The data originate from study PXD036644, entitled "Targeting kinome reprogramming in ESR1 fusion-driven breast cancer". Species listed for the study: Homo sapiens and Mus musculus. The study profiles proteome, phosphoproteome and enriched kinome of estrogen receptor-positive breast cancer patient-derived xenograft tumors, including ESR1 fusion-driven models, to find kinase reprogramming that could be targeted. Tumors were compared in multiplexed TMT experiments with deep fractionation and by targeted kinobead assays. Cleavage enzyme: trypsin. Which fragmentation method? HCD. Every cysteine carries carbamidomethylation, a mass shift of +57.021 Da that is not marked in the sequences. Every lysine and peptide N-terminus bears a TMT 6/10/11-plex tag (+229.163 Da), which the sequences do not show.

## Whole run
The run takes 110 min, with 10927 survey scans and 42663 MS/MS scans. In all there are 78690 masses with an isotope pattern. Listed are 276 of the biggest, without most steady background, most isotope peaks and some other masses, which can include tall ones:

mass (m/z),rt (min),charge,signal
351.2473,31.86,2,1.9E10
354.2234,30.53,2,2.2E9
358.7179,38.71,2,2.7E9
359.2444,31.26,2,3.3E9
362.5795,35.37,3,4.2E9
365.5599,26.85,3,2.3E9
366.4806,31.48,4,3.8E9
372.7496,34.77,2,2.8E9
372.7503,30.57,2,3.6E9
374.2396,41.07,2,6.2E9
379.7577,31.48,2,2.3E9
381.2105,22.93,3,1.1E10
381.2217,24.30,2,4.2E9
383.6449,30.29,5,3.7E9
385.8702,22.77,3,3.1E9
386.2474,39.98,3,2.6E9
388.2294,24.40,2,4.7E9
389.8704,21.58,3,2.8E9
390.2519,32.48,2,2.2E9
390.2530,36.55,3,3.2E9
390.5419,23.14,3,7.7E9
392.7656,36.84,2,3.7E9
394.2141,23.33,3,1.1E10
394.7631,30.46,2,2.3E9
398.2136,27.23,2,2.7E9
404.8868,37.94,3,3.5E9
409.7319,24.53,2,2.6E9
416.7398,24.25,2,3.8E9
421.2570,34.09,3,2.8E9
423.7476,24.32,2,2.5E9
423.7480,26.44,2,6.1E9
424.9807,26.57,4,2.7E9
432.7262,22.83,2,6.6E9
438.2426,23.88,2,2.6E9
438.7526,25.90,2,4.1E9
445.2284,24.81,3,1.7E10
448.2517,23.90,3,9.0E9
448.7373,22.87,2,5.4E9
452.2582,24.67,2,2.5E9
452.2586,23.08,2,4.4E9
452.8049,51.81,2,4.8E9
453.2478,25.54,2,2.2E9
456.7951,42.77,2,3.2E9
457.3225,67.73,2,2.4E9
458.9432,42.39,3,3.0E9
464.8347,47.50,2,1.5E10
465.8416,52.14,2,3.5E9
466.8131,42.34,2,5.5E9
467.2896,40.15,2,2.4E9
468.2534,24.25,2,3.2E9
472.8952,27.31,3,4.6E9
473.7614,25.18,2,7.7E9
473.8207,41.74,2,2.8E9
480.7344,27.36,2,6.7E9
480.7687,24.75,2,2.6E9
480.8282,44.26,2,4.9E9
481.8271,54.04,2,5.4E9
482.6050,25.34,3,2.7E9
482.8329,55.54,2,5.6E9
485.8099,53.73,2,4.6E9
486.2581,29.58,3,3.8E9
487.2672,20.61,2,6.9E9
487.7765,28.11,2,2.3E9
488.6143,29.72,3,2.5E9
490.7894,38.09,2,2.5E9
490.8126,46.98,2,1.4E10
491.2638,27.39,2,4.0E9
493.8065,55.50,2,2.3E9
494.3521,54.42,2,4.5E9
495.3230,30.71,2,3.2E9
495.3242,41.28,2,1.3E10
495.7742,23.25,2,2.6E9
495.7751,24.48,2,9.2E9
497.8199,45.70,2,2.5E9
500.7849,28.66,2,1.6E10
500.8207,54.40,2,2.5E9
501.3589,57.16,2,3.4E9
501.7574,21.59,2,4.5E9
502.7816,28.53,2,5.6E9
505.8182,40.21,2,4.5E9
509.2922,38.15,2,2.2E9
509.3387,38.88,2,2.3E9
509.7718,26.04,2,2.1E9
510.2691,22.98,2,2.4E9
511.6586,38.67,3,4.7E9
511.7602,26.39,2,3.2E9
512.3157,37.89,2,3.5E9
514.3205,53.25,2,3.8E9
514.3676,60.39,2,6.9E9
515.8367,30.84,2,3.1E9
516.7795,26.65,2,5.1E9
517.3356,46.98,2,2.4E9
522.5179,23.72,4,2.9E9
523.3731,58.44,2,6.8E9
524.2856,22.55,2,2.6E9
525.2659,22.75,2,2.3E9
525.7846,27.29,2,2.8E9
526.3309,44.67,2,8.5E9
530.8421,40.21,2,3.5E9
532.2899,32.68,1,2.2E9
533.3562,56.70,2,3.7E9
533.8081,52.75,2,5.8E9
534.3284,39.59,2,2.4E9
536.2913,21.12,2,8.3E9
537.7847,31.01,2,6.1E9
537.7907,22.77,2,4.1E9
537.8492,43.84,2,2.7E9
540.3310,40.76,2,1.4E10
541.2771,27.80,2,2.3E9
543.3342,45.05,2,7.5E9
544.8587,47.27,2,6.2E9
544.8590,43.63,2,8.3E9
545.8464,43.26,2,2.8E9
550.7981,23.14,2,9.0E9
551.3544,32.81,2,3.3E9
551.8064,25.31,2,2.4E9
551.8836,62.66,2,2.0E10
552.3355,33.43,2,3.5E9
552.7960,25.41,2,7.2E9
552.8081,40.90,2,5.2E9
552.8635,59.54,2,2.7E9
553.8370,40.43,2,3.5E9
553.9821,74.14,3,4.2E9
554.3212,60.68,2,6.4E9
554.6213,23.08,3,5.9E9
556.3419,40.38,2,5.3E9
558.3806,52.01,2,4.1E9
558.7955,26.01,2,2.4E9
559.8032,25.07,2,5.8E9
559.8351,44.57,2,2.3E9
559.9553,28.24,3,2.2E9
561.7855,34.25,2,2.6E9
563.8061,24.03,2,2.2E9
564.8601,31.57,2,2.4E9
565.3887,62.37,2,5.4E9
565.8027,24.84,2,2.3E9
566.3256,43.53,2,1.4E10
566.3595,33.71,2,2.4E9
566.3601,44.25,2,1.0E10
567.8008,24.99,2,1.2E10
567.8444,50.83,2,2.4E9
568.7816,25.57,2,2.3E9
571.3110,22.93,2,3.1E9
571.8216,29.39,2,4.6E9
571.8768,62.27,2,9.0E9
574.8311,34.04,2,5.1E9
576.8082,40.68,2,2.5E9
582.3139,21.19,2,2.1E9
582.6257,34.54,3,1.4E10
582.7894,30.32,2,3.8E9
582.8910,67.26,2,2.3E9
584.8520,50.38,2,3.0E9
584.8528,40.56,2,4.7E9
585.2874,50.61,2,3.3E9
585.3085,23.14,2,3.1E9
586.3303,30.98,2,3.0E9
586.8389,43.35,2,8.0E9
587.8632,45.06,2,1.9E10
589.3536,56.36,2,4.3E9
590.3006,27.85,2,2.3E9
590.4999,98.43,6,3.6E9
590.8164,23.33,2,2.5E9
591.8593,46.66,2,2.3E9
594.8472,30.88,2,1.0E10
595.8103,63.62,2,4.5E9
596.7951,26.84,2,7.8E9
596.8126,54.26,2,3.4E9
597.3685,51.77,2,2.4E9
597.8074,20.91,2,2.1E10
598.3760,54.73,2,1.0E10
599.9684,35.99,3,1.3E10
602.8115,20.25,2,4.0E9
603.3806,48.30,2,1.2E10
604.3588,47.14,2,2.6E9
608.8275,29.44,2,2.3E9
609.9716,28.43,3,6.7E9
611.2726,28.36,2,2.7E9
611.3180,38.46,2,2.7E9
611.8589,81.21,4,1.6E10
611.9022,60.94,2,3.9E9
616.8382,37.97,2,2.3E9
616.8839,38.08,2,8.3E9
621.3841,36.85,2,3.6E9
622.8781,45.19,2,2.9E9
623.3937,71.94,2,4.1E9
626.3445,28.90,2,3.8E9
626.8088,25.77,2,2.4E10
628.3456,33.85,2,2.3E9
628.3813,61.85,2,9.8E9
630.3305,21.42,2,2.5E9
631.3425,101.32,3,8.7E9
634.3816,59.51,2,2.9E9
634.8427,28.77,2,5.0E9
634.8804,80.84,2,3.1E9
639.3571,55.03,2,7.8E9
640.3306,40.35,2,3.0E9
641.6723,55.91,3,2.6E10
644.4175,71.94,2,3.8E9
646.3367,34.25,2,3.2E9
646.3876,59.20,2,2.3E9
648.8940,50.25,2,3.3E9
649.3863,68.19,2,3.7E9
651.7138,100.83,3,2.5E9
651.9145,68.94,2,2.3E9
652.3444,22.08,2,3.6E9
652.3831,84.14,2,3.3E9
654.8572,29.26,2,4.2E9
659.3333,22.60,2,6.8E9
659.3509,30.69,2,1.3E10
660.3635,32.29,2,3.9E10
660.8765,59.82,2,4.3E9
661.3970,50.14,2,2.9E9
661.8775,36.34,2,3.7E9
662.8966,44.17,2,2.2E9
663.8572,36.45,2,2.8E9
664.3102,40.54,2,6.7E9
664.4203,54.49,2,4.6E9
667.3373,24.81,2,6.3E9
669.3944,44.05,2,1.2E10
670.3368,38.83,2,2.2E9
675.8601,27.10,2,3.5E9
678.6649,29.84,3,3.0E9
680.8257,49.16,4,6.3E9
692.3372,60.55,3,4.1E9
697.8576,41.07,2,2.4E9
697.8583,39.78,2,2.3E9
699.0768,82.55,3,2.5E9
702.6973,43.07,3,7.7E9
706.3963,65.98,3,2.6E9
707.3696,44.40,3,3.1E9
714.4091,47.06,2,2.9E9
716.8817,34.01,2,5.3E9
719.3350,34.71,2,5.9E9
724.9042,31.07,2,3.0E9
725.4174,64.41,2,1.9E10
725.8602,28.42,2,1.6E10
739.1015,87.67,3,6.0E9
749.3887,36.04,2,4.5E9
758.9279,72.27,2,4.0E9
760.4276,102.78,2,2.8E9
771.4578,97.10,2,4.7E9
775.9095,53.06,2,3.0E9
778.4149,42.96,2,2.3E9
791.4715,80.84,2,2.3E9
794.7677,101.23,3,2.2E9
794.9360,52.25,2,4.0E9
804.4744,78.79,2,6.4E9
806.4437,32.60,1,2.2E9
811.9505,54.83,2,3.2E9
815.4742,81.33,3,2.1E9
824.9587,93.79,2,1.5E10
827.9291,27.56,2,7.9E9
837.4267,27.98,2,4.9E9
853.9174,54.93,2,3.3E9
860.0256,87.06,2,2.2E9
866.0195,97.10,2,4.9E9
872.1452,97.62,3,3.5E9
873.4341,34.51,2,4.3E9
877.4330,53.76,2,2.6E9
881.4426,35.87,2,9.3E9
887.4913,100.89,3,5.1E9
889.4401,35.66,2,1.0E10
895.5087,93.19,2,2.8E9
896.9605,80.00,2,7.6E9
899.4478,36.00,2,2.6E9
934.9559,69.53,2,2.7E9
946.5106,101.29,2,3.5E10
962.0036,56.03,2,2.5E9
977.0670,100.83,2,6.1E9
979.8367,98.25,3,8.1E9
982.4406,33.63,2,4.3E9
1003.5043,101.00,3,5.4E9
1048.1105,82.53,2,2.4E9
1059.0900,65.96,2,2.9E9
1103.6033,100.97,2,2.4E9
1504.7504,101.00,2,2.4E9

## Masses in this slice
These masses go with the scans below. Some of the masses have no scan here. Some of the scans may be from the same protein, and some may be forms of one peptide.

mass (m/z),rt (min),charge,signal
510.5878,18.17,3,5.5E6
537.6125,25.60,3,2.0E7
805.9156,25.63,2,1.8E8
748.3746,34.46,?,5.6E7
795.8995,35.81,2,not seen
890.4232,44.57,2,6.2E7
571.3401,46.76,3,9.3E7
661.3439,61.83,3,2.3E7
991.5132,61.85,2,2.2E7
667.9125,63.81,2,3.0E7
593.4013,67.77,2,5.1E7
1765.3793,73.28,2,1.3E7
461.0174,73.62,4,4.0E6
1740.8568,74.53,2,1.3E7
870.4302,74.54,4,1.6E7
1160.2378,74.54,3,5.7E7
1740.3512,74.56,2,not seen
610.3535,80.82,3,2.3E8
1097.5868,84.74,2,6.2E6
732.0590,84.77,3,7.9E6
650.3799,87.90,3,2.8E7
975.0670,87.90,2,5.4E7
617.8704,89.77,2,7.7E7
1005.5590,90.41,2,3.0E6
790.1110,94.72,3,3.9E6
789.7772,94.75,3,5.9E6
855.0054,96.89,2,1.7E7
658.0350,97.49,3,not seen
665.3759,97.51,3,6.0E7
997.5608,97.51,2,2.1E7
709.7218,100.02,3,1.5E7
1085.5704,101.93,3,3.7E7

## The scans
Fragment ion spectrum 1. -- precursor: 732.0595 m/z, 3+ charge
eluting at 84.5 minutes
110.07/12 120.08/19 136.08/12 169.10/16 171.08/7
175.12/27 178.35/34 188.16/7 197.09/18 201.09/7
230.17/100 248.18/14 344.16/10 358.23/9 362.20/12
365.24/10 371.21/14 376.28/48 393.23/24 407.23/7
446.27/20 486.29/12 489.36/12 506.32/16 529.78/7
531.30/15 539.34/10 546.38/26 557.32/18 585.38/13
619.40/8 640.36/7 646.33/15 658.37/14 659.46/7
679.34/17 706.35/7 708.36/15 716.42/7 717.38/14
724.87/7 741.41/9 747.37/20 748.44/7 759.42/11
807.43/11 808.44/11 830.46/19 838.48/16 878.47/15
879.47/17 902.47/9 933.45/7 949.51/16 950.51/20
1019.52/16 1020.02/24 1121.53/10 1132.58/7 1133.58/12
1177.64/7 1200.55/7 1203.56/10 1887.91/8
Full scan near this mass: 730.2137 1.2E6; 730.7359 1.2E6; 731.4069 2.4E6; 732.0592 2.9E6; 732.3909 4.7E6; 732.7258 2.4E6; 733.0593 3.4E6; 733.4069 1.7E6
Fragment annotation:
120.08 imm. F
175.12 y(1)+
230.17 cleaved tag
358.23 b(1)+
446.27 y(4)+
486.29 b(3)+
557.32 b(4)+
640.36 b(5)-H2O+
658.37 b(5)+
708.36 y(6)+
741.41 b(6)-H2O+
759.42 b(6)+
807.43 y(7)+
830.46 b(7)+
878.47 y(8)+
879.47 y(8)+ 13C
949.51 y(9)+
1132.58 b(11)+
Proposed peptide: QAGATTASTGGLAAVFDTVAR 99%
From: Phosphatidylinositol N-acetylglucosaminyltransferase subunit Q (PIGQ, Q9BRB3)

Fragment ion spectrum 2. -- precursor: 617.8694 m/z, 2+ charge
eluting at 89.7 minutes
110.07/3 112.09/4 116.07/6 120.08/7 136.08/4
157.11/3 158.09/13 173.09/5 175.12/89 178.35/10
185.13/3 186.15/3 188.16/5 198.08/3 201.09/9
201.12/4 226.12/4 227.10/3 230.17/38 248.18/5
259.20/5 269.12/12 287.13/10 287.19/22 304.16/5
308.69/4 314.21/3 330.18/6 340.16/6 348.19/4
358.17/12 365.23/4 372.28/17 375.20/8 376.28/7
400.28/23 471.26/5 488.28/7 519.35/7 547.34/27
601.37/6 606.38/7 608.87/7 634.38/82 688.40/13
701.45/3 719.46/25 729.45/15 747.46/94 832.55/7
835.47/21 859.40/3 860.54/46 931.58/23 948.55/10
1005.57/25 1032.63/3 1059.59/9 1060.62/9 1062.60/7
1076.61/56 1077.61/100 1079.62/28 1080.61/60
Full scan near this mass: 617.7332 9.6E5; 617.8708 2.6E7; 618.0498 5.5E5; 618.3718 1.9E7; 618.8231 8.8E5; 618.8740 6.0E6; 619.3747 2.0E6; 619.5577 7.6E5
Fragment annotation:
112.09 imm. R-NH3
120.08 imm. F
157.11 y(1)-H2O+
158.09 y(1)-NH3+
173.09 internal AE-CO
175.12 y(1)+
185.13 internal LA
201.09 internal AE
201.12 internal SL
230.17 cleaved tag
259.20 a(1)+
287.13 y(2)-NH3+
287.19 b(1)+
304.16 y(2)+
314.21 internal SLL
330.18 internal LFS-H2O
348.19 internal LFS
358.17 y(3)-NH3+
372.28 a(2)+
375.20 y(3)+
400.28 b(2)+
471.26 y(4)-NH3+
488.28 y(4)+
519.35 a(3)+
547.34 b(3)+
601.37 y(5)+
606.38 a(4)+
608.87 parent-H2O++
634.38 b(4)+
688.40 y(6)+
719.46 a(5)+
729.45 b(5)-H2O+
747.46 b(5)+
832.55 a(6)+
835.47 y(7)+
860.54 b(6)+
931.58 b(7)+
948.55 y(8)+
1032.63 a(8)+
1060.62 b(8)+
Proposed peptide: GLFSLLAER 99%
From: Lipopolysaccharide-responsive and beige-like anchor protein (LRBA, P50851)

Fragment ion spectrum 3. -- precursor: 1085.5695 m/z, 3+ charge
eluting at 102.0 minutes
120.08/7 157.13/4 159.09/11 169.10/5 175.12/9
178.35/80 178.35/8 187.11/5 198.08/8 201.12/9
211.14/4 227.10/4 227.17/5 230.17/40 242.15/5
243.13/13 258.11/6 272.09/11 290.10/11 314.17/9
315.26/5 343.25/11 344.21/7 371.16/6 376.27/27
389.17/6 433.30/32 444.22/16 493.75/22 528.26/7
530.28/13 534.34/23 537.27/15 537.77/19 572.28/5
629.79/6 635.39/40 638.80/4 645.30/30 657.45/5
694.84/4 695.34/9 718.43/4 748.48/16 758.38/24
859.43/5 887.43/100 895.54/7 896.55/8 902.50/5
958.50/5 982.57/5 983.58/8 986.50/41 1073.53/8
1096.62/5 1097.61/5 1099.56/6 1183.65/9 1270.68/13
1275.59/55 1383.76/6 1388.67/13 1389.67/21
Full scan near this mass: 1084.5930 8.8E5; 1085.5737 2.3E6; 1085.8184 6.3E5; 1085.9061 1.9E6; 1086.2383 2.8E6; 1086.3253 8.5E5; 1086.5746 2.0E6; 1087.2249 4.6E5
Fragment annotation:
120.08 imm. F
169.10 internal VS-H2O
187.11 internal VS
201.12 internal IS
227.17 internal II
230.17 cleaved tag
242.15 internal AVA
243.13 internal LE
272.09 internal SSD-H2O
290.10 internal SSD
314.17 internal IEA
344.21 b(1)+
376.27 y(1)+
389.17 internal VSSD
433.30 y(2)+
530.28 b(3)+
534.34 y(3)+
635.39 y(4)+
645.30 b(4)+
748.48 y(5)+
758.38 b(5)+
859.43 a(6)+
887.43 b(6)+
895.54 y(6)+
958.50 a(7)+
982.57 y(7)+
986.50 b(7)+
1073.53 b(8)+
1096.62 y(8)+
1097.61 y(8)+ 13C
1183.65 y(9)+
1270.68 y(10)+
1275.59 b(10)+
1383.76 y(11)+
1388.67 b(11)+
1389.67 b(11)+ 13C
Proposed peptide: NADDLEVSSDIIEAVAISSNSFITTGK 99%
From: Lipopolysaccharide-responsive and beige-like anchor protein (LRBA, P50851)

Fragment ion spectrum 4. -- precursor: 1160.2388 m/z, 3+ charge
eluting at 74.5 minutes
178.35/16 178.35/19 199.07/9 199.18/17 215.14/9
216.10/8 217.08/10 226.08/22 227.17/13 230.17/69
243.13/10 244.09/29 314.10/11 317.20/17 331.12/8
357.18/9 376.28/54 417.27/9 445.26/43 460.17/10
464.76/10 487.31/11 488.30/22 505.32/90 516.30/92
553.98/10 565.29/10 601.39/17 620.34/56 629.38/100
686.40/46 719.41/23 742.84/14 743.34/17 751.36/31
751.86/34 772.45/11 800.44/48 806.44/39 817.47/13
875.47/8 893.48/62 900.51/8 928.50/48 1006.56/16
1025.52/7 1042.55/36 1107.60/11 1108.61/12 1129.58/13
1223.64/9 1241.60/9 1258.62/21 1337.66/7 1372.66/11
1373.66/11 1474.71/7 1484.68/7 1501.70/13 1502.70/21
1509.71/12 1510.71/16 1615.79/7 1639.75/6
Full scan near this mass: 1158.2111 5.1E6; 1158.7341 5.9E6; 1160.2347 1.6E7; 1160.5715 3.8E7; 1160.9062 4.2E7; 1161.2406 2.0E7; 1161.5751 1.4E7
Fragment annotation:
199.07 internal SE-H2O
199.18 internal IL-CO
215.14 internal TL
216.10 internal EN-CO
217.08 internal SE
226.08 internal EN-H2O
227.17 internal IL
230.17 cleaved tag
243.13 internal EI
244.09 internal EN
317.20 b(1)+
331.12 internal NSE
357.18 internal NEI
376.28 y(1)+
417.27 a(2)+
445.26 b(2)+
460.17 internal SENE
487.31 y(2)-H2O+
488.30 a(3)+
505.32 y(2)+
516.30 b(3)+
601.39 a(4)+
620.34 y(3)+
629.38 b(4)+
686.40 b(5)+
719.41 y(4)+
772.45 a(6)+
800.44 b(6)+
806.44 y(5)+
875.47 y(6)-H2O+
893.48 y(6)+
900.51 a(7)+
928.50 b(7)+
1006.56 y(7)+
1025.52 b(8)-NH3+
1042.55 b(8)+
1107.60 y(8)+
1108.61 y(8)+ 13C
1129.58 b(9)+
1241.60 b(10)-NH3+
1258.62 b(10)+
1337.66 y(10)+
1372.66 b(11)+
1373.66 b(11)+ 13C
1484.68 b(12)-NH3+
1501.70 b(12)+
1502.70 b(12)+ 13C
1509.71 y(12)+
1510.71 y(12)+ 13C
Proposed peptide: SQALGNQNSENEILLEGDDDTLSSVDEK 99%
From: Lipopolysaccharide-responsive and beige-like anchor protein (LRBA, P50851)

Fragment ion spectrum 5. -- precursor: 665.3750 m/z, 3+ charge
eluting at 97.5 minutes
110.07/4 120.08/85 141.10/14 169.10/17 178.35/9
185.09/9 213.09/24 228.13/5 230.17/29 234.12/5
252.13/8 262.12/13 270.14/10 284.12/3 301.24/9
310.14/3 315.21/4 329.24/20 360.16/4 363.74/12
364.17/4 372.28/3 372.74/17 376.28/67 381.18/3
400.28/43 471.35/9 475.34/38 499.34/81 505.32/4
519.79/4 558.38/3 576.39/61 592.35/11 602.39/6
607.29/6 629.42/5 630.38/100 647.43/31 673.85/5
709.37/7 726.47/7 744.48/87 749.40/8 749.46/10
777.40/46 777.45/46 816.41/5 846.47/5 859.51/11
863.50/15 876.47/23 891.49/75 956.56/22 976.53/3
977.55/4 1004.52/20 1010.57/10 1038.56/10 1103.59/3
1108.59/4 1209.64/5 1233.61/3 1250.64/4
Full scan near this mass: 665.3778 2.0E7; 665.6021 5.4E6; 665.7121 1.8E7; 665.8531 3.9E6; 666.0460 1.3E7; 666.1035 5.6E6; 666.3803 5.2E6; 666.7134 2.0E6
Fragment annotation:
120.08 imm. F
141.10 internal PA-CO
169.10 internal PA
185.09 internal PD-CO
213.09 internal PD
230.17 cleaved tag
234.12 internal FN-CO
252.13 internal PAT-H2O
262.12 internal FN
270.14 internal PAT
284.12 internal DPA
301.24 a(1)+
310.14 internal PDP
315.21 y(4)-H2O++
329.24 b(1)+
360.16 internal FPD
363.74 y(5)-H2O++
372.28 a(2)+
372.74 y(5)++
376.28 y(1)+
381.18 internal PDPA
400.28 b(2)+
471.35 a(3)+
475.34 y(2)+
499.34 b(3)+
558.38 y(3)-H2O+
576.39 y(3)+
602.39 a(4)+
629.42 y(4)-H2O+
630.38 b(4)+
647.43 y(4)+
726.47 y(5)-H2O+
744.48 y(5)+
749.46 a(5)+
777.45 b(5)+
859.51 y(6)+
863.50 a(6)+
891.49 b(6)+
956.56 y(7)+
1010.57 a(7)+
1038.56 b(7)+
1233.61 b(9)-NH3+
1250.64 b(9)+
Proposed peptide: VAVMFNFPDPATVK 99%
From: Lipopolysaccharide-responsive and beige-like anchor protein (LRBA, P50851)

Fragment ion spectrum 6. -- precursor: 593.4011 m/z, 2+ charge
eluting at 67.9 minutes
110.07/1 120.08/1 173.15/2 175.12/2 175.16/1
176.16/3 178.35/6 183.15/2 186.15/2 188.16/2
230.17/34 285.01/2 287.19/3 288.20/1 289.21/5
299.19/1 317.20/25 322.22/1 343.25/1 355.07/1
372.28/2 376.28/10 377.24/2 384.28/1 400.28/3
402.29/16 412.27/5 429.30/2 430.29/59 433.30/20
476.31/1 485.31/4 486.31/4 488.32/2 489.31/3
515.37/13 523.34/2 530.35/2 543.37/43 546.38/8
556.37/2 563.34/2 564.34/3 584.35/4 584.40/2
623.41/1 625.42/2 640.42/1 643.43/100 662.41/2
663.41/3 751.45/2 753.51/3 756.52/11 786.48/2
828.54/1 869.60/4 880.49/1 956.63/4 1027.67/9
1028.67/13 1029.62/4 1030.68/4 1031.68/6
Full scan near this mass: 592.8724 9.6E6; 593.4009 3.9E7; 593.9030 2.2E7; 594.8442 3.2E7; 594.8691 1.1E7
Fragment annotation:
230.17 cleaved tag
289.21 a(1)+
317.20 b(1)+
322.22 y(4)++
376.28 y(1)+
402.29 a(2)+
412.27 b(2)-H2O+
430.29 b(2)+
433.30 y(2)+
515.37 a(3)+
543.37 b(3)+
546.38 y(3)+
584.40 parent-H2O++
625.42 y(4)-H2O+
640.42 b(4)+
643.43 y(4)+
753.51 b(5)+
756.52 y(5)+
869.60 y(6)+
Proposed peptide: SLIPLGK 90%; SLLPLGK 5%
From: Lipopolysaccharide-responsive and beige-like anchor protein (LRBA, P50851) (or a close relative)

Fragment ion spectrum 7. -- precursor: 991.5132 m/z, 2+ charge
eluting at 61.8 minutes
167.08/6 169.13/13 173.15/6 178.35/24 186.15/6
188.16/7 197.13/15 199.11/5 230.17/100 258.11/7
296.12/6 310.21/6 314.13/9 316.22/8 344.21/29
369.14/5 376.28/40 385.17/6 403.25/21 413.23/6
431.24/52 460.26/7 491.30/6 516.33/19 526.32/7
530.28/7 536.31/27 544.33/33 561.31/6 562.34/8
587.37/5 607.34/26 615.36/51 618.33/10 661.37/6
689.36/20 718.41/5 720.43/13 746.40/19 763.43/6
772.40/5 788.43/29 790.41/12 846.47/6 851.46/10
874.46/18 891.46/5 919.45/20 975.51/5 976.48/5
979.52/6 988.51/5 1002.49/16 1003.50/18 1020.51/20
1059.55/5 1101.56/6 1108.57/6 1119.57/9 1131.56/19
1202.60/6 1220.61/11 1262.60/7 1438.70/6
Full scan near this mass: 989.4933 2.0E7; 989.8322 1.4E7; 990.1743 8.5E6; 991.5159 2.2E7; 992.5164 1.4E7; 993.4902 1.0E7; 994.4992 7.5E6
Fragment annotation:
230.17 cleaved tag
258.11 internal QE
316.22 a(1)+
344.21 b(1)+
376.28 y(1)+
403.25 a(2)+
413.23 b(2)-H2O+
431.24 b(2)+
516.33 a(3)+
526.32 b(3)-H2O+
536.31 y(2)+
544.33 b(3)+
587.37 a(4)+
607.34 y(3)+
615.36 b(4)+
718.41 a(5)+
720.43 y(4)+
746.40 b(5)+
846.47 a(6)+
851.46 y(5)+
874.46 b(6)+
975.51 a(7)+
979.52 y(6)+
1003.50 b(7)+
1108.57 y(7)+
1131.56 b(8)+
1262.60 b(9)+
1438.70 y(10)+
Proposed peptide: NSIAMQEQMLACK 99%
From: Lipopolysaccharide-responsive and beige-like anchor protein (LRBA, P50851)

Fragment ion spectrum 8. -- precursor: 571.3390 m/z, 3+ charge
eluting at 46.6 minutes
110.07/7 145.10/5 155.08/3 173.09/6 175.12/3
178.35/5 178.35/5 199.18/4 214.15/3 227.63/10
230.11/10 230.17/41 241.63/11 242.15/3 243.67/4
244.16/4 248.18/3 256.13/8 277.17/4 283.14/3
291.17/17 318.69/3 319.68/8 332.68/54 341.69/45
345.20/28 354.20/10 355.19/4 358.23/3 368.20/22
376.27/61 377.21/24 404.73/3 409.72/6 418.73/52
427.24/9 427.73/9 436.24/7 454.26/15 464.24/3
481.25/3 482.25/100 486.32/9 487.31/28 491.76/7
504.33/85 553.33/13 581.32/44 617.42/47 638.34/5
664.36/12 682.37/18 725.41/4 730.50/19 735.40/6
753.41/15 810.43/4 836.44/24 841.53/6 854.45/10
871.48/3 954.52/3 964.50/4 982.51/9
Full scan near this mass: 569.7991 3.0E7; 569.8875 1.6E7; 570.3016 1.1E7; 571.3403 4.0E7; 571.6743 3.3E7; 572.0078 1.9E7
Fragment annotation:
110.07 imm. H
145.10 internal TA-CO
155.08 internal TA-H2O
173.09 internal TA
214.15 internal QL-CO
230.11 internal TQ
230.17 cleaved tag
241.63 b(2)++
242.15 internal QL
244.16 y(2)-NH3++
291.17 b(3)++
332.68 b(4)-H2O++
341.69 b(4)++
345.20 b(1)+
368.20 b(5)-H2O++
376.27 y(1)+
377.21 b(5)++
418.73 b(6)-H2O++
427.73 b(6)++
454.26 a(2)+
464.24 b(2)-H2O+
482.25 b(2)+
486.32 y(2)-H2O+
487.31 y(2)-NH3+
491.76 b(7)++
504.33 y(2)+
553.33 a(3)+
581.32 b(3)+
617.42 y(3)+
664.36 b(4)-H2O+
682.37 b(4)+
725.41 a(5)+
730.50 y(4)+
735.40 b(5)-H2O+
753.41 b(5)+
836.44 b(6)-H2O+
841.53 y(5)-NH3+
854.45 b(6)+
954.52 a(7)+
964.50 b(7)-H2O+
982.51 b(7)+
Proposed peptide: DHVTATQLIQK 99%
From: Lipopolysaccharide-responsive and beige-like anchor protein (LRBA, P50851)

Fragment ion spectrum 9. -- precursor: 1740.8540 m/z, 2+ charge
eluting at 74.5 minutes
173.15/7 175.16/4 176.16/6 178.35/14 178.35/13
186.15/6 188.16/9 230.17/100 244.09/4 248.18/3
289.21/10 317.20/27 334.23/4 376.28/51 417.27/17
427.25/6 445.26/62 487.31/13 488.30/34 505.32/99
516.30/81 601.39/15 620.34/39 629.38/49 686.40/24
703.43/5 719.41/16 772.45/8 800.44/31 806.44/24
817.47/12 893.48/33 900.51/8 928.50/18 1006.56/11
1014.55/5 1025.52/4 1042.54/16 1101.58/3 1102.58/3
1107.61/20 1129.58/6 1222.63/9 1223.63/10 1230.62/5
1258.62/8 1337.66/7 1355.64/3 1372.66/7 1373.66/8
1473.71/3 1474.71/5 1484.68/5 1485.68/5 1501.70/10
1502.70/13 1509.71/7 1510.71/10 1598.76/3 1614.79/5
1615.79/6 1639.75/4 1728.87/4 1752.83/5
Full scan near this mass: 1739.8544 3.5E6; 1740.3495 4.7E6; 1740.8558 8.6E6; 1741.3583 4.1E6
Fragment annotation:
230.17 cleaved tag
244.09 internal EN
289.21 a(1)+
317.20 b(1)+
376.28 y(1)+
417.27 a(2)+
427.25 b(2)-H2O+
445.26 b(2)+
487.31 y(2)-H2O+
488.30 a(3)+
505.32 y(2)+
516.30 b(3)+
601.39 a(4)+
620.34 y(3)+
629.38 b(4)+
686.40 b(5)+
719.41 y(4)+
772.45 a(6)+
800.44 b(6)+
806.44 y(5)+
893.48 y(6)+
900.51 a(7)+
928.50 b(7)+
1006.56 y(7)+
1014.55 a(8)+
1025.52 b(8)-NH3+
1042.54 b(8)+
1101.58 a(9)+
1102.58 a(9)+ 13C
1107.61 y(8)+
1129.58 b(9)+
1222.63 y(9)+
1223.63 y(9)+ 13C
1230.62 a(10)+
1258.62 b(10)+
1337.66 y(10)+
1355.64 b(11)-NH3+
1372.66 b(11)+
1373.66 b(11)+ 13C
1473.71 y(25)-NH3++
1484.68 b(12)-NH3+
1485.68 b(12)-NH3+ 13C
1501.70 b(12)+
1502.70 b(12)+ 13C
1509.71 y(12)+
1510.71 y(12)+ 13C
1614.79 b(13)+
1615.79 b(13)+ 13C
Proposed peptide: SQALGNQNSENEILLEGDDDTLSSVDEK at M+2 85%; SQALGNQNSEN[Deamidated]EILLEGDDDTLSSVDEK at M+1 10%
From: Lipopolysaccharide-responsive and beige-like anchor protein (LRBA, P50851)

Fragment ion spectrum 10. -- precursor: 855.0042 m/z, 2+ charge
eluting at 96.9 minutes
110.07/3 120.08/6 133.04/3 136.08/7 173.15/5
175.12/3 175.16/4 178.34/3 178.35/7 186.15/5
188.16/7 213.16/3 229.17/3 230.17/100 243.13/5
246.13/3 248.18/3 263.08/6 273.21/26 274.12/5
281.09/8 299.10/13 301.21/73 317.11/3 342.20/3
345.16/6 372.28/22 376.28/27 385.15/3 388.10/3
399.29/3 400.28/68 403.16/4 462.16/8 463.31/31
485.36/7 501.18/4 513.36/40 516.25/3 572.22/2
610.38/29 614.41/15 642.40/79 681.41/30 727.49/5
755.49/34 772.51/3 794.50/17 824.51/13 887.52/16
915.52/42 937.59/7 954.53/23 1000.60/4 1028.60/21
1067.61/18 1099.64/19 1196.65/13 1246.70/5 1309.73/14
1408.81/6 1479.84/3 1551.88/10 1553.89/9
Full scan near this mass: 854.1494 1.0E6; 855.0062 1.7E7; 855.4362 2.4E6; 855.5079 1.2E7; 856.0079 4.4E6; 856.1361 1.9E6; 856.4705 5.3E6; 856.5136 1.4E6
Fragment annotation:
120.08 imm. F
133.04 imm. C(cam)
213.16 internal VL
230.17 cleaved tag
243.13 internal LE
246.13 internal LC-CO
273.21 a(1)+
274.12 internal LC
301.21 b(1)+
342.20 internal VLE
345.16 internal CLA
372.28 a(2)+
376.28 y(1)+
385.15 internal ELC-H2O
400.28 b(2)+
403.16 internal ELC
463.31 y(2)+
485.36 a(3)+
513.36 b(3)+
516.25 internal LELC
610.38 y(3)+
614.41 a(4)+
642.40 b(4)+
681.41 y(4)+
727.49 a(5)+
755.49 b(5)+
794.50 y(5)+
887.52 a(6)+
915.52 b(6)+
954.53 y(6)+
1000.60 a(7)+
1028.60 b(7)+
1067.61 y(7)+
1099.64 b(8)+
1196.65 y(8)+
1246.70 b(9)+
1309.73 y(9)+
1408.81 y(10)+
Proposed peptide: AVLELCLAFSK 99%
From: Lipopolysaccharide-responsive and beige-like anchor protein (LRBA, P50851)

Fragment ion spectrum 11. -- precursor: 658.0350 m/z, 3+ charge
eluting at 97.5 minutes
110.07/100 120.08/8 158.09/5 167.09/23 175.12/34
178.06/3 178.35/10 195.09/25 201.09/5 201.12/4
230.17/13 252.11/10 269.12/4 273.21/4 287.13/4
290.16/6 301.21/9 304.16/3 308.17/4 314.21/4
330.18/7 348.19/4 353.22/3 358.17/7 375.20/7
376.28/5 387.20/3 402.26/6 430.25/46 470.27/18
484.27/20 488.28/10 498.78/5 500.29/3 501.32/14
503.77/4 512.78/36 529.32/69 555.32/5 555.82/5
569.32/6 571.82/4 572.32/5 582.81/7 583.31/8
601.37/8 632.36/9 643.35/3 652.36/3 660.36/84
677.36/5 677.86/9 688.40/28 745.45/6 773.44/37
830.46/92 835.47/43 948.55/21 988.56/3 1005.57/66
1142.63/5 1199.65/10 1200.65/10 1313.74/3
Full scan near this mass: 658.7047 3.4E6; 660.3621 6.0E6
Relative to scan 2, this peptide measures about 737.36 Da heavier. The peaks in common include scan 2's y(1)+, y(2)+, y(3)+, y(4)+, y(5)+, y(6)+, y(7)+ and y(8)+.
Fragment annotation:
110.07 imm. H
120.08 imm. F
158.09 y(1)-NH3+
167.09 internal GH-CO
175.12 y(1)+
195.09 internal GH
201.09 internal AE
201.12 internal SL
230.17 cleaved tag
252.11 internal GHG
273.21 a(1)+
287.13 y(2)-NH3+
301.21 b(1)+
304.16 y(2)+
308.17 internal LGH
314.21 internal SLL
330.18 internal LFS-H2O
348.19 internal LFS
358.17 y(3)-NH3+
375.20 y(3)+
402.26 a(2)+
430.25 b(2)+
470.27 y(4)-H2O+
484.27 b(7)++
488.28 y(4)+
501.32 a(3)+
503.77 b(8)-H2O++
512.78 b(8)++
529.32 b(3)+
569.32 b(9)++
571.82 y(10)++
572.32 y(10)++ 13C
601.37 y(5)+
632.36 a(4)+
652.36 parent-NH3+++
660.36 b(4)+
677.36 b(11)-H2O++
688.40 y(6)+
745.45 a(5)+
773.44 b(5)+
830.46 b(6)+
835.47 y(7)+
948.55 y(8)+
1005.57 y(9)+
1142.63 y(10)+
1199.65 y(11)+
1200.65 y(11)+ 13C
Proposed peptide: AEVMLGHGLFSLLAER 99%
From: Lipopolysaccharide-responsive and beige-like anchor protein (LRBA, P50851)

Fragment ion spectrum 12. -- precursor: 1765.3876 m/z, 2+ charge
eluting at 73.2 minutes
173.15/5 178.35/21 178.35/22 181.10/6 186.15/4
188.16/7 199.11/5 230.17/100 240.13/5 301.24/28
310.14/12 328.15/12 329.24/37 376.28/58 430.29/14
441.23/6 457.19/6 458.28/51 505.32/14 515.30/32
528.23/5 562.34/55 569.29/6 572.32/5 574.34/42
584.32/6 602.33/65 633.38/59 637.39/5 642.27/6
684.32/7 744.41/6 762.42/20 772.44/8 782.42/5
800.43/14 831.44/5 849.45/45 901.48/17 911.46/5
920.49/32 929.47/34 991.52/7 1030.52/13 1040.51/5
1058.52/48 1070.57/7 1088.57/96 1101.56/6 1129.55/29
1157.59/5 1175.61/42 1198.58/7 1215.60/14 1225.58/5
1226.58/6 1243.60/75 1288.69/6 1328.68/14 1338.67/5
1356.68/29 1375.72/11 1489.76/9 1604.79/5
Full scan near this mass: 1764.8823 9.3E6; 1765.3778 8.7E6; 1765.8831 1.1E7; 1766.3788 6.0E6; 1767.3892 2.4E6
Fragment annotation:
181.10 internal PT-H2O
199.11 internal PT
230.17 cleaved tag
240.13 internal PAA
301.24 a(1)+
310.14 internal PTE-H2O
328.15 internal PTE
329.24 b(1)+
376.28 y(1)+
430.29 a(2)+
441.23 internal LPTE
457.19 internal PTEE
458.28 b(2)+
505.32 y(2)+
515.30 b(3)+
528.23 internal PTEEA
562.34 y(3)+
569.29 internal PTELQ
574.34 a(4)+
584.32 b(4)-H2O+
602.33 b(4)+
633.38 y(4)+
642.27 internal PTEEAN
684.32 internal PTELQD
744.41 y(5)-H2O+
762.42 y(5)+
772.44 a(6)+
782.42 b(6)-H2O+
800.43 b(6)+
831.44 y(6)-H2O+
849.45 y(6)+
901.48 a(7)+
911.46 b(7)-H2O+
920.49 y(7)+
929.47 b(7)+
991.52 y(8)+
1030.52 a(8)+
1040.51 b(8)-H2O+
1058.52 b(8)+
1070.57 y(9)-H2O+
1088.57 y(9)+
1101.56 a(9)+
1129.55 b(9)+
1157.59 y(10)-H2O+
1175.61 y(10)+
1215.60 a(10)+
1225.58 b(10)-H2O+
1226.58 b(10)-H2O+ 13C
1243.60 b(10)+
1288.69 y(11)+
1328.68 a(11)+
1338.67 b(11)-H2O+
1356.68 b(11)+
1375.72 y(12)+
1489.76 y(13)+
1604.79 y(14)+
Proposed peptide: VEGSPTEEANLPTELQDNSLSPAASEAGEK at M+1 98%
From: Lipopolysaccharide-responsive and beige-like anchor protein (LRBA, P50851)

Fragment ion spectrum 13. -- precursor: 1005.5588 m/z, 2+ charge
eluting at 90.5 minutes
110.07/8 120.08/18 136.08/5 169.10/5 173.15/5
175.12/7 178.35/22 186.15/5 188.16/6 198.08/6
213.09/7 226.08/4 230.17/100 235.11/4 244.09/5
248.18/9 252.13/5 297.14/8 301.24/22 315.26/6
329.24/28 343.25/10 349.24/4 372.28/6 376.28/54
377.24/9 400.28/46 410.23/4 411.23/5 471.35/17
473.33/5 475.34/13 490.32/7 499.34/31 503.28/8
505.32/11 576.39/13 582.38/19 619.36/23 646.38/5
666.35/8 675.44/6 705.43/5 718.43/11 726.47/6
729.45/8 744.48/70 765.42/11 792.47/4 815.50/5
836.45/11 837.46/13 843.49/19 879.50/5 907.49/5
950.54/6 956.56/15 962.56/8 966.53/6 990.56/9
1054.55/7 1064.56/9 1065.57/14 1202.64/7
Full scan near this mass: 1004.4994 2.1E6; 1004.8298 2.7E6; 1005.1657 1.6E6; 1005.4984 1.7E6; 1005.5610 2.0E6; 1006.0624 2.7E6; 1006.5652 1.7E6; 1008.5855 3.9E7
Compared with scan 5, this peptide measures about 16.00 Da heavier. Shared peaks include that scan's b(1)+, b(2)+, b(3)+, y(1)+, y(2)+, y(3)+, y(5)+ and y(7)+. Shifted by that mass: that scan's b(4)+ to 646.38, b(6)+ to 907.49.
Fragment annotation:
120.08 imm. F
169.10 internal PA
213.09 internal PD
230.17 cleaved tag
301.24 a(1)+
329.24 b(1)+
372.28 a(2)+
376.28 y(1)+
400.28 b(2)+
471.35 a(3)+
475.34 y(2)+
499.34 b(3)+
576.39 y(3)+
582.38 b(4)-CH4SO+
646.38 b(4)+
726.47 y(5)-H2O+
729.45 b(5)-CH4SO+
744.48 y(5)+
843.49 b(6)-CH4SO+
879.50 a(6)+
907.49 b(6)+
956.56 y(7)+
990.56 b(7)-CH4SO+
1202.64 b(9)-CH4SO+
Proposed peptide: VAVM[Oxidation]FNFPDPATVK 99%
From: Lipopolysaccharide-responsive and beige-like anchor protein (LRBA, P50851)

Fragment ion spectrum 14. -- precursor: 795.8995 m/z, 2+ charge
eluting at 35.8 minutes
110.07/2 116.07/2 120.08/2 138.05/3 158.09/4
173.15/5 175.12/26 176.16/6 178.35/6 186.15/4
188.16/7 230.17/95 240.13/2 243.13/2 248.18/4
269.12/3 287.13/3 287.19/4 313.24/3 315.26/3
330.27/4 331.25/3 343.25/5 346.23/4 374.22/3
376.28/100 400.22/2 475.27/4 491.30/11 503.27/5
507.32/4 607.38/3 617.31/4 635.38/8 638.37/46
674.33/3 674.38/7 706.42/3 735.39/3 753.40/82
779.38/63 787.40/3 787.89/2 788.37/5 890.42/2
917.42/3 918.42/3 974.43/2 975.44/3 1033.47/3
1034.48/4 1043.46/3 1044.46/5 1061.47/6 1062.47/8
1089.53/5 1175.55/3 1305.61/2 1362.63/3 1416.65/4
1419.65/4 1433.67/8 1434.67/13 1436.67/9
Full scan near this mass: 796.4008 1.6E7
Fragment annotation:
158.09 y(1)-NH3+
175.12 y(1)+
230.17 cleaved tag
287.13 y(2)-NH3+
287.19 b(1)+
346.23 a(2)+
374.22 b(2)+
400.22 y(3)-NH3+
475.27 a(3)+
503.27 b(3)+
617.31 b(4)+
674.33 b(5)+
674.38 y(6)+
788.37 b(6)+
917.42 b(7)+
918.42 b(7)+ 13C
974.43 b(8)+
1033.47 a(9)+
1043.46 b(9)-H2O+
1061.47 b(9)+
Proposed peptide: GSENGNEGSLLER 90%
From: Protein PRRC2B (PRRC2B, Q5JSZ5)

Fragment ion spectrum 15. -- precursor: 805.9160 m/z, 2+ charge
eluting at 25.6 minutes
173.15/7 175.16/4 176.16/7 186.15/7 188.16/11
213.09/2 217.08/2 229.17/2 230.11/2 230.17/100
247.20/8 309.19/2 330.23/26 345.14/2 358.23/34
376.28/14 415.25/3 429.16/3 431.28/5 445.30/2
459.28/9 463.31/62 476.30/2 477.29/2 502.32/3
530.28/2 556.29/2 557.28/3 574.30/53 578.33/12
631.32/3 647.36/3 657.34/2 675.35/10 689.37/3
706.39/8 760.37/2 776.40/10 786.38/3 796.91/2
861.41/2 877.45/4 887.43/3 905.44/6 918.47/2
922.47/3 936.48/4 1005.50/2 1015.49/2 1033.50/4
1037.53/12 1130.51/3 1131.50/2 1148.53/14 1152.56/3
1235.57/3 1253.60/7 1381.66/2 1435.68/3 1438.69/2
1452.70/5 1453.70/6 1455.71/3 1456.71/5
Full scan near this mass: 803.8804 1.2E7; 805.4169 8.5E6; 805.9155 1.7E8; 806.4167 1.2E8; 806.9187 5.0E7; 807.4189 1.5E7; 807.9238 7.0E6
Fragment annotation:
217.08 internal TD
230.11 internal TQ
230.17 cleaved tag
330.23 a(1)+
345.14 internal TQD
358.23 b(1)+
376.28 y(1)+
431.28 a(2)+
445.30 y(2)-H2O+
459.28 b(2)+
463.31 y(2)+
556.29 b(3)-H2O+
557.28 b(3)-NH3+
574.30 b(3)+
578.33 y(3)+
647.36 a(4)+
657.34 b(4)-H2O+
675.35 b(4)+
689.37 y(4)-NH3+
706.39 y(4)+
786.38 b(5)-H2O+
796.91 parent-H2O++
877.45 a(6)+
887.43 b(6)-H2O+
905.44 b(6)+
918.47 y(6)-H2O+
936.48 y(6)+
1005.50 a(7)+
1015.49 b(7)-H2O+
1033.50 b(7)+
1037.53 y(7)+
1130.51 b(8)-H2O+
1131.50 b(8)-NH3+
1148.53 b(8)+
1152.56 y(8)+
1235.57 b(9)+
1253.60 y(9)+
Proposed peptide: QTDTETQDSK 99%
From: Lipopolysaccharide-responsive and beige-like anchor protein (LRBA, P50851)

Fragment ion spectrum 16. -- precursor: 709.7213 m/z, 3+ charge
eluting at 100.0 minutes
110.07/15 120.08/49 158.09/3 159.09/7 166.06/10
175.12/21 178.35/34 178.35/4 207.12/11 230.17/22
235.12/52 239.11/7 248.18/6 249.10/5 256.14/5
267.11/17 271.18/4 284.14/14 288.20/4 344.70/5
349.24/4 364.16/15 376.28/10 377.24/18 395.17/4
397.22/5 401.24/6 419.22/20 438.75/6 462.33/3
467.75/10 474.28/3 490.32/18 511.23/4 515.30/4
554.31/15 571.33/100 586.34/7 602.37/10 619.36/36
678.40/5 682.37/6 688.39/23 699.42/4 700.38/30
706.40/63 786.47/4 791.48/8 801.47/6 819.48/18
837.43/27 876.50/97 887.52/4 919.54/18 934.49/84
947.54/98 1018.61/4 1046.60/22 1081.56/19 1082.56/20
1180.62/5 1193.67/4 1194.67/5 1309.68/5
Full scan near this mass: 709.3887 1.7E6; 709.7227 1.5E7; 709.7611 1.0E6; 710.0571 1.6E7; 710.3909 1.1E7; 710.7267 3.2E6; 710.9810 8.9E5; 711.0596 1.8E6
Fragment annotation:
110.07 imm. H
120.08 imm. F
158.09 y(1)-NH3+
159.09 imm. W
175.12 y(1)+
207.12 internal PH-CO
230.17 cleaved tag
235.12 internal PH
239.11 internal HE-CO
249.10 internal HE-H2O
256.14 internal PW-CO
267.11 internal HE
271.18 y(2)-NH3+
284.14 internal PW
288.20 y(2)+
349.24 a(1)+
364.16 internal PHE
377.24 b(1)+
397.22 internal PWL
419.22 y(6)++
462.33 a(2)+
467.75 y(7)++
474.28 y(3)+
490.32 b(2)+
511.23 internal FPHE
554.31 y(4)-NH3+
571.33 y(4)+
619.36 b(3)+
678.40 a(4)+
682.37 y(5)-H2O+
688.39 b(4)-H2O+
700.38 y(5)+
706.40 b(4)+
791.48 a(5)+
801.47 b(5)-H2O+
819.48 b(5)+
837.43 y(6)+
876.50 b(6)+
919.54 a(7)+
934.49 y(7)+
947.54 b(7)+
1018.61 a(8)+
1046.60 b(8)+
1081.56 y(8)+
1082.56 y(8)+ 13C
1180.62 y(9)+
1193.67 b(9)+
1194.67 b(9)+ 13C
Proposed peptide: FLESLGAVFPHEPWLR 99%
From: Phosphatidylinositol N-acetylglucosaminyltransferase subunit Q (PIGQ, Q9BRB3)

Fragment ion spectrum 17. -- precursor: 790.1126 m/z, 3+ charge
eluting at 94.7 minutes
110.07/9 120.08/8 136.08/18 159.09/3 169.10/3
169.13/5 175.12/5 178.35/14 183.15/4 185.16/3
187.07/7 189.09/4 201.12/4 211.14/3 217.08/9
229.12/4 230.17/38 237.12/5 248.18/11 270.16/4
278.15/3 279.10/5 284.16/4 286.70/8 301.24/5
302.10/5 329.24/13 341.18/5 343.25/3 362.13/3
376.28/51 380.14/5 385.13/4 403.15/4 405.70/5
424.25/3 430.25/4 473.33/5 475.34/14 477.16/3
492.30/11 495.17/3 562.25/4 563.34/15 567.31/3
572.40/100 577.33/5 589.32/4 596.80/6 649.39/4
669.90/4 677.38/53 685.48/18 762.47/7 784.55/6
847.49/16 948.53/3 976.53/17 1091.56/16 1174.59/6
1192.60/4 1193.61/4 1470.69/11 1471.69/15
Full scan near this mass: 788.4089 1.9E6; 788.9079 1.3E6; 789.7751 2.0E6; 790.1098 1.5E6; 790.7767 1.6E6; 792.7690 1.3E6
Fragment annotation:
136.08 imm. Y
183.15 internal IP-CO
187.07 internal GE
189.09 internal DT-CO
201.12 internal DI-CO
211.14 internal IP
217.08 internal DT
229.12 internal DI
230.17 cleaved tag
279.10 internal YD
286.70 y(3)++
301.24 a(1)+
302.10 internal GED
329.24 b(1)+
362.13 internal DTY-H2O
376.28 y(1)+
380.14 internal DTY
403.15 internal GEDT
475.34 y(2)+
492.30 b(2)+
495.17 internal DTYD
563.34 b(3)+
572.40 y(3)+
649.39 a(4)+
677.38 b(4)+
685.48 y(4)+
784.55 y(5)+
847.49 b(6)+
948.53 a(7)+
976.53 b(7)+
1091.56 b(8)+
1174.59 b(9)-H2O+
1192.60 b(9)+
1193.61 b(9)+ 13C
1470.69 b(11)+
1471.69 b(11)+ 13C
Proposed peptide: VYANIGEDTYDIVIPVK at M+1 99%
From: Transcriptional regulator Kaiso (ZBTB33, Q86T24)

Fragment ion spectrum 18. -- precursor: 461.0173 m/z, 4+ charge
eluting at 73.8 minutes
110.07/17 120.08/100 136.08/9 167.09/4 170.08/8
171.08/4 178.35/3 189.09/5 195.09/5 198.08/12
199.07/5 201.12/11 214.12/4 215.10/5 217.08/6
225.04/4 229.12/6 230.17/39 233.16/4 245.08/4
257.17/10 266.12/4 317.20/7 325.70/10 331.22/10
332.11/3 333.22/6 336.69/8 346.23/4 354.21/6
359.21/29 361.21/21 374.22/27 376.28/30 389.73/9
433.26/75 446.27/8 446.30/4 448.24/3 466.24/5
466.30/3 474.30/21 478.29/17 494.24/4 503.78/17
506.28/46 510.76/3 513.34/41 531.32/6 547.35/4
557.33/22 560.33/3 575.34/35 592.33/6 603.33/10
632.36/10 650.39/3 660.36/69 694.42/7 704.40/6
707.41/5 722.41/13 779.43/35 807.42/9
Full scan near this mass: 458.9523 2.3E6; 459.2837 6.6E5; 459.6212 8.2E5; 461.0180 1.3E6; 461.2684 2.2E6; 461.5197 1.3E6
Fragment annotation:
110.07 imm. H
120.08 imm. F
167.09 internal GH-CO
195.09 internal GH
201.12 internal ID-CO
229.12 internal ID
230.17 cleaved tag
257.17 y(2)++
266.12 internal AGH
325.70 y(3)++
333.22 a(1)+
354.21 y(4)++
361.21 b(1)+
376.28 y(1)+
389.73 y(5)++
446.27 y(6)++
446.30 a(2)+
474.30 b(2)+
503.78 y(7)++
513.34 y(2)+
547.35 a(3)+
557.33 b(3)-H2O+
560.33 y(8)++
575.34 b(3)+
650.39 y(3)+
694.42 a(4)+
704.40 b(4)-H2O+
707.41 y(4)+
722.41 b(4)+
Proposed peptide: MITFIDLAGHHK 99%
From: GTP-binding protein 2 (GTPBP2, Q9BX10)

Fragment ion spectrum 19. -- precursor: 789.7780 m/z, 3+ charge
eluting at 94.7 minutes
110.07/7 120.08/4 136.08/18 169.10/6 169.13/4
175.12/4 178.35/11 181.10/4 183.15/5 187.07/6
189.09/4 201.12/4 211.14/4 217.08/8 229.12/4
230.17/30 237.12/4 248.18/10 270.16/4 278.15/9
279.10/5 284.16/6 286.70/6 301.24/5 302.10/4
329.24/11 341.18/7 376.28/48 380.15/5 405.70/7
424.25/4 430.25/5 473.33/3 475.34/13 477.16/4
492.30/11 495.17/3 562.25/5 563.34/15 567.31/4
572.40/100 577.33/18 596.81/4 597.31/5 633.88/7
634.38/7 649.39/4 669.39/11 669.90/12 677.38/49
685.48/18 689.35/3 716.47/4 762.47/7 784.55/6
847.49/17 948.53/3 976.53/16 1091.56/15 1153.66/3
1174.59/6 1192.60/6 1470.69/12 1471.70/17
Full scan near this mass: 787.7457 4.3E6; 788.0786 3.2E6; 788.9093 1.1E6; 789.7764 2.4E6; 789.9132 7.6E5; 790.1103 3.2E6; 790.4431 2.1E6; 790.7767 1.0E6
Fragment annotation:
136.08 imm. Y
183.15 internal IP-CO
187.07 internal GE
189.09 internal DT-CO
201.12 internal DI-CO
211.14 internal IP
217.08 internal DT
229.12 internal DI
230.17 cleaved tag
279.10 internal YD
286.70 y(3)++
301.24 a(1)+
302.10 internal GED
329.24 b(1)+
376.28 y(1)+
380.15 internal DTY
475.34 y(2)+
492.30 b(2)+
495.17 internal DTYD
563.34 b(3)+
572.40 y(3)+
649.39 a(4)+
677.38 b(4)+
685.48 y(4)+
784.55 y(5)+
847.49 b(6)+
948.53 a(7)+
976.53 b(7)+
1091.56 b(8)+
1174.59 b(9)-H2O+
1192.60 b(9)+
1470.69 b(11)+
1471.70 b(11)+ 13C
Proposed peptide: VYANIGEDTYDIVIPVK 99%
From: Transcriptional regulator Kaiso (ZBTB33, Q86T24)

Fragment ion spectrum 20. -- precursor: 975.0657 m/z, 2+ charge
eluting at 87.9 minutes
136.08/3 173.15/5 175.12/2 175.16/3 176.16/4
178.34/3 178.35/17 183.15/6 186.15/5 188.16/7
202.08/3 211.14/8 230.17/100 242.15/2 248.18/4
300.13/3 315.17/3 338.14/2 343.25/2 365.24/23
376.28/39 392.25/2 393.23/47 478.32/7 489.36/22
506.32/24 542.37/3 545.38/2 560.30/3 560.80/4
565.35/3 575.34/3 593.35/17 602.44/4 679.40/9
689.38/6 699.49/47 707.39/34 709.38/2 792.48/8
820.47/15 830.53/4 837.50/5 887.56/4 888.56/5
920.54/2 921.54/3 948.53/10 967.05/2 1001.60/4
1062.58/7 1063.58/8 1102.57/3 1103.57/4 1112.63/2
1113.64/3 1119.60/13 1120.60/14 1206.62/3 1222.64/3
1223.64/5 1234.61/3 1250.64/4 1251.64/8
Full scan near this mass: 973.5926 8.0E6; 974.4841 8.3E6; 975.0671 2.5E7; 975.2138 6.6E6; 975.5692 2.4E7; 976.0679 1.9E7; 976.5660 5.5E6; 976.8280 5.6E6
Fragment annotation:
136.08 imm. Y
183.15 internal PL-CO
202.08 internal SN
211.14 internal PL
230.17 cleaved tag
242.15 internal LQ
300.13 internal QNG
315.17 internal LSN
365.24 a(1)+
376.28 y(1)+
393.23 b(1)+
478.32 a(2)+
489.36 y(2)+
506.32 b(2)+
565.35 a(3)+
575.34 b(3)-H2O+
593.35 b(3)+
602.44 y(3)+
679.40 a(4)+
689.38 b(4)-H2O+
699.49 y(4)+
707.39 b(4)+
792.48 a(5)+
820.47 b(5)+
830.53 y(5)+
887.56 y(6)+
920.54 a(6)+
948.53 b(6)+
1001.60 y(7)+
1062.58 b(7)+
1063.58 b(7)+ 13C
1102.57 b(8)-NH3+
1103.57 b(8)-NH3+ 13C
1112.63 y(8)-NH3+
1113.64 y(8)-NH3+ 13C
1119.60 b(8)+
1120.60 b(8)+ 13C
1222.64 a(9)+
1250.64 b(9)+
Proposed peptide: YLSNLQNGMPLLK 99%
From: Lipopolysaccharide-responsive and beige-like anchor protein (LRBA, P50851)

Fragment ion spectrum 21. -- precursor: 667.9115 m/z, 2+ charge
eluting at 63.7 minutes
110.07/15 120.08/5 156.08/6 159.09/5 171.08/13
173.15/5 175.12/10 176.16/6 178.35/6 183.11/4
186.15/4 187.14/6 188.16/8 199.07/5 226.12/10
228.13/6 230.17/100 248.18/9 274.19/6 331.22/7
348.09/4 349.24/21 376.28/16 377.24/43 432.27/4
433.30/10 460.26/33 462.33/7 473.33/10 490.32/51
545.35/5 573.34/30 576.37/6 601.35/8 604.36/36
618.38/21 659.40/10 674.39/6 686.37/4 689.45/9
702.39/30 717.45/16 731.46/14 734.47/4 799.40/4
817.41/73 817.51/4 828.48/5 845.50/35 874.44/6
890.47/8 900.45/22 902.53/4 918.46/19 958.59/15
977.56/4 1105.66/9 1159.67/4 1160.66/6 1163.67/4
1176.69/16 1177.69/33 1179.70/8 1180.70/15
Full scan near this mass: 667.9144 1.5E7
Fragment annotation:
120.08 imm. F
230.17 cleaved tag
349.24 a(1)+
376.28 y(1)+
377.24 b(1)+
433.30 y(2)+
462.33 a(2)+
490.32 b(2)+
576.37 a(3)+
601.35 y(4)-NH3+
604.36 b(3)+
618.38 y(4)+
659.40 parent-NH3++
689.45 a(4)+
717.45 b(4)+
731.46 y(5)+
817.51 a(5)+
828.48 b(5)-NH3+
845.50 b(5)+
902.53 b(6)+
958.59 y(7)+
Proposed peptide: FLNLQGGK 99%
From: Lipopolysaccharide-responsive and beige-like anchor protein (LRBA, P50851)

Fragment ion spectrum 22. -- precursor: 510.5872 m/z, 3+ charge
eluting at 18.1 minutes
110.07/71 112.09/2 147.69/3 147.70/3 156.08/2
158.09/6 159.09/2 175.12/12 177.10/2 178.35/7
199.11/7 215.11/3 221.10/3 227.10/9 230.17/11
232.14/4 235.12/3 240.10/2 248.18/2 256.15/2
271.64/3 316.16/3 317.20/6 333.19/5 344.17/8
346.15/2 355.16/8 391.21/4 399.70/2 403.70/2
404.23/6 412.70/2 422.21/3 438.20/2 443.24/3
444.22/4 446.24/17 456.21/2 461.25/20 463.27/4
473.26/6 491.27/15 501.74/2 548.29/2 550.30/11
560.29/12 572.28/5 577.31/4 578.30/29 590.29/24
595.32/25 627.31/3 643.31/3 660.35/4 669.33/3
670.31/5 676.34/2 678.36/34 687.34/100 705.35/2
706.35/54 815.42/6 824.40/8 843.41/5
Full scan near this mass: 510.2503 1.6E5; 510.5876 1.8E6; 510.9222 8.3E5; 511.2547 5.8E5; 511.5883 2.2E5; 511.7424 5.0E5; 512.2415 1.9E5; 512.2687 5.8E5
Fragment annotation:
110.07 imm. H
112.09 imm. R-NH3
158.09 y(1)-NH3+
175.12 y(1)+
199.11 internal PE-CO
215.11 y(2)-NH3+
227.10 internal PE
230.17 cleaved tag
232.14 y(2)+
235.12 internal HP
316.16 y(3)-NH3+
317.20 b(1)+
333.19 y(3)+
344.17 y(6)++
355.16 internal PEQ
403.70 y(7)-H2O++
404.23 b(2)+
412.70 y(7)++
422.21 b(6)++
443.24 y(4)-H2O+
444.22 y(4)-NH3+
456.21 internal PEQT
461.25 y(4)+
463.27 a(3)+
473.26 b(3)-H2O+
491.27 b(3)+
550.30 a(4)+
560.29 b(4)-H2O+
572.28 y(5)-H2O+
578.30 b(4)+
590.29 y(5)+
669.33 y(6)-H2O+
670.31 y(6)-NH3+
678.36 a(5)+
687.34 y(6)+
706.35 b(5)+
815.42 a(6)+
824.40 y(7)+
843.41 b(6)+
Proposed peptide: SSSSQHPEQTGR 99%
From: Protein PRRC2B (PRRC2B, Q5JSZ5)

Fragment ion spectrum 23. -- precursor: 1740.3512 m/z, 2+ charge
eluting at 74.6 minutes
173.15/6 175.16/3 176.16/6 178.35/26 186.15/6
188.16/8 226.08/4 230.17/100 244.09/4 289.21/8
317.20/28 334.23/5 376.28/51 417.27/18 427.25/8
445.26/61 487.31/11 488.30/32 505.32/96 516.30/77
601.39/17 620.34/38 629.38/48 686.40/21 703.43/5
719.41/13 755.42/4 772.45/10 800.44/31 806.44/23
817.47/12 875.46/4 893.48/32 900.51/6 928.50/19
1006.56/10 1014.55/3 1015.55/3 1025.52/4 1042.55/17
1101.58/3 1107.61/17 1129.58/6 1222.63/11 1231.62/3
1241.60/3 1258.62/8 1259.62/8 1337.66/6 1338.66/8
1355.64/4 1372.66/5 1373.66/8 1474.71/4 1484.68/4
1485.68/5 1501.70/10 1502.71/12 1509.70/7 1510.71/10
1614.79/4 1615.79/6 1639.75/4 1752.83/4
Fragment annotation:
226.08 internal EN-H2O
230.17 cleaved tag
244.09 internal EN
289.21 a(1)+
317.20 b(1)+
376.28 y(1)+
417.27 a(2)+
427.25 b(2)-H2O+
445.26 b(2)+
487.31 y(2)-H2O+
488.30 a(3)+
505.32 y(2)+
516.30 b(3)+
601.39 a(4)+
620.34 y(3)+
629.38 b(4)+
686.40 b(5)+
719.41 y(4)+
772.45 a(6)+
800.44 b(6)+
806.44 y(5)+
875.46 y(6)-H2O+
893.48 y(6)+
900.51 a(7)+
928.50 b(7)+
1006.56 y(7)+
1014.55 a(8)+
1015.55 a(8)+ 13C
1025.52 b(8)-NH3+
1042.55 b(8)+
1101.58 a(9)+
1107.61 y(8)+
1129.58 b(9)+
1222.63 y(9)+
1241.60 b(10)-NH3+
1258.62 b(10)+
1259.62 b(10)+ 13C
1337.66 y(10)+
1338.66 y(10)+ 13C
1355.64 b(11)-NH3+
1372.66 b(11)+
1373.66 b(11)+ 13C
1484.68 b(12)-NH3+
1485.68 b(12)-NH3+ 13C
1501.70 b(12)+
1502.71 b(12)+ 13C
1509.70 y(12)+
1510.71 y(12)+ 13C
1614.79 b(13)+
1615.79 b(13)+ 13C
Proposed peptide: SQALGNQNSENEILLEGDDDTLSSVDEK at M+1 95%; SQALGNQNSEN[Deamidated]EILLEGDDDTLSSVDEK 5%
From: Lipopolysaccharide-responsive and beige-like anchor protein (LRBA, P50851)

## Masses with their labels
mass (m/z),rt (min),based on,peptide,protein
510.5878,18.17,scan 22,SSSSQHPEQTGR,PRRC2B
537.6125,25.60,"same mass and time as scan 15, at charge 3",QTDTETQDSK,LRBA
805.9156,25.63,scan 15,QTDTETQDSK,LRBA
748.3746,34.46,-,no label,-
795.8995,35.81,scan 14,GSENGNEGSLLER,PRRC2B
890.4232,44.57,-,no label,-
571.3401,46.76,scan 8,DHVTATQLIQK,LRBA
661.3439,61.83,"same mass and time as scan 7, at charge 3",NSIAMQEQMLACK,LRBA
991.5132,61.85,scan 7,NSIAMQEQMLACK,LRBA
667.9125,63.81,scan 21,FLNLQGGK,LRBA
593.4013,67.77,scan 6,SLIPLGK,LRBA (or a close relative)
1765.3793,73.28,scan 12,VEGSPTEEANLPTELQDNSLSPAASEAGEK at M+1,LRBA
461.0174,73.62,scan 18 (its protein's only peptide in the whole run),MITFIDLAGHHK,GTPBP2 (rests on one peptide)
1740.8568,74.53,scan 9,SQALGNQNSENEILLEGDDDTLSSVDEK at M+2,LRBA
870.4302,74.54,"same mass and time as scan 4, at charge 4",SQALGNQNSENEILLEGDDDTLSSVDEK,LRBA
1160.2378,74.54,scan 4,SQALGNQNSENEILLEGDDDTLSSVDEK,LRBA
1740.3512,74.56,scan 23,SQALGNQNSENEILLEGDDDTLSSVDEK at M+1,LRBA
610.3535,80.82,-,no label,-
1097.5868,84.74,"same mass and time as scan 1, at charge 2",QAGATTASTGGLAAVFDTVAR,PIGQ
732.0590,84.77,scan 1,QAGATTASTGGLAAVFDTVAR,PIGQ
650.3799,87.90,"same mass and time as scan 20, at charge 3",YLSNLQNGMPLLK,LRBA
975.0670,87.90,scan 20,YLSNLQNGMPLLK,LRBA
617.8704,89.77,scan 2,GLFSLLAER,LRBA
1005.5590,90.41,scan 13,VAVM[Oxidation]FNFPDPATVK,LRBA
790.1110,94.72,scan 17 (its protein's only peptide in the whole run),VYANIGEDTYDIVIPVK at M+1,ZBTB33 (rests on one peptide)
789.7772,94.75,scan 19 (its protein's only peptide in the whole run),VYANIGEDTYDIVIPVK,ZBTB33 (rests on one peptide)
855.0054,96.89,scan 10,AVLELCLAFSK,LRBA
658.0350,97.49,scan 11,AEVMLGHGLFSLLAER,LRBA
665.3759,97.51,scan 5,VAVMFNFPDPATVK,LRBA
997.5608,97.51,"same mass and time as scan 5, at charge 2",VAVMFNFPDPATVK,LRBA
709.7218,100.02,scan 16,FLESLGAVFPHEPWLR,PIGQ
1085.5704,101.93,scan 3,NADDLEVSSDIIEAVAISSNSFITTGK,LRBA

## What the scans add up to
- Scans 1 and 16: 2 peptides of Phosphatidylinositol N-acetylglucosaminyltransferase subunit Q (PIGQ, Q9BRB3). These scans cover residues 80-95 and 151-171 of its 760 residues.
- Scans 2, 3, 4, 5, 6, 7, 8, 9, 10, 11, 12, 13, 15, 20, 21 and 23: 13 peptides of Lipopolysaccharide-responsive and beige-like anchor protein (LRBA, P50851). These scans cover residues 511-523, 543-566, 756-771, 1044-1070, 1115-1144, 1166-1175, 1477-1483, 1946-1956, 2042-2069, 2161-2174 and 2325-2332 of its 2863 residues. 1 of the peptides could also come from a close relative.
- Scans 14 and 22: 2 peptides of Protein PRRC2B (PRRC2B, Q5JSZ5). These scans cover residues 924-935 and 1152-1164 of its 2229 residues.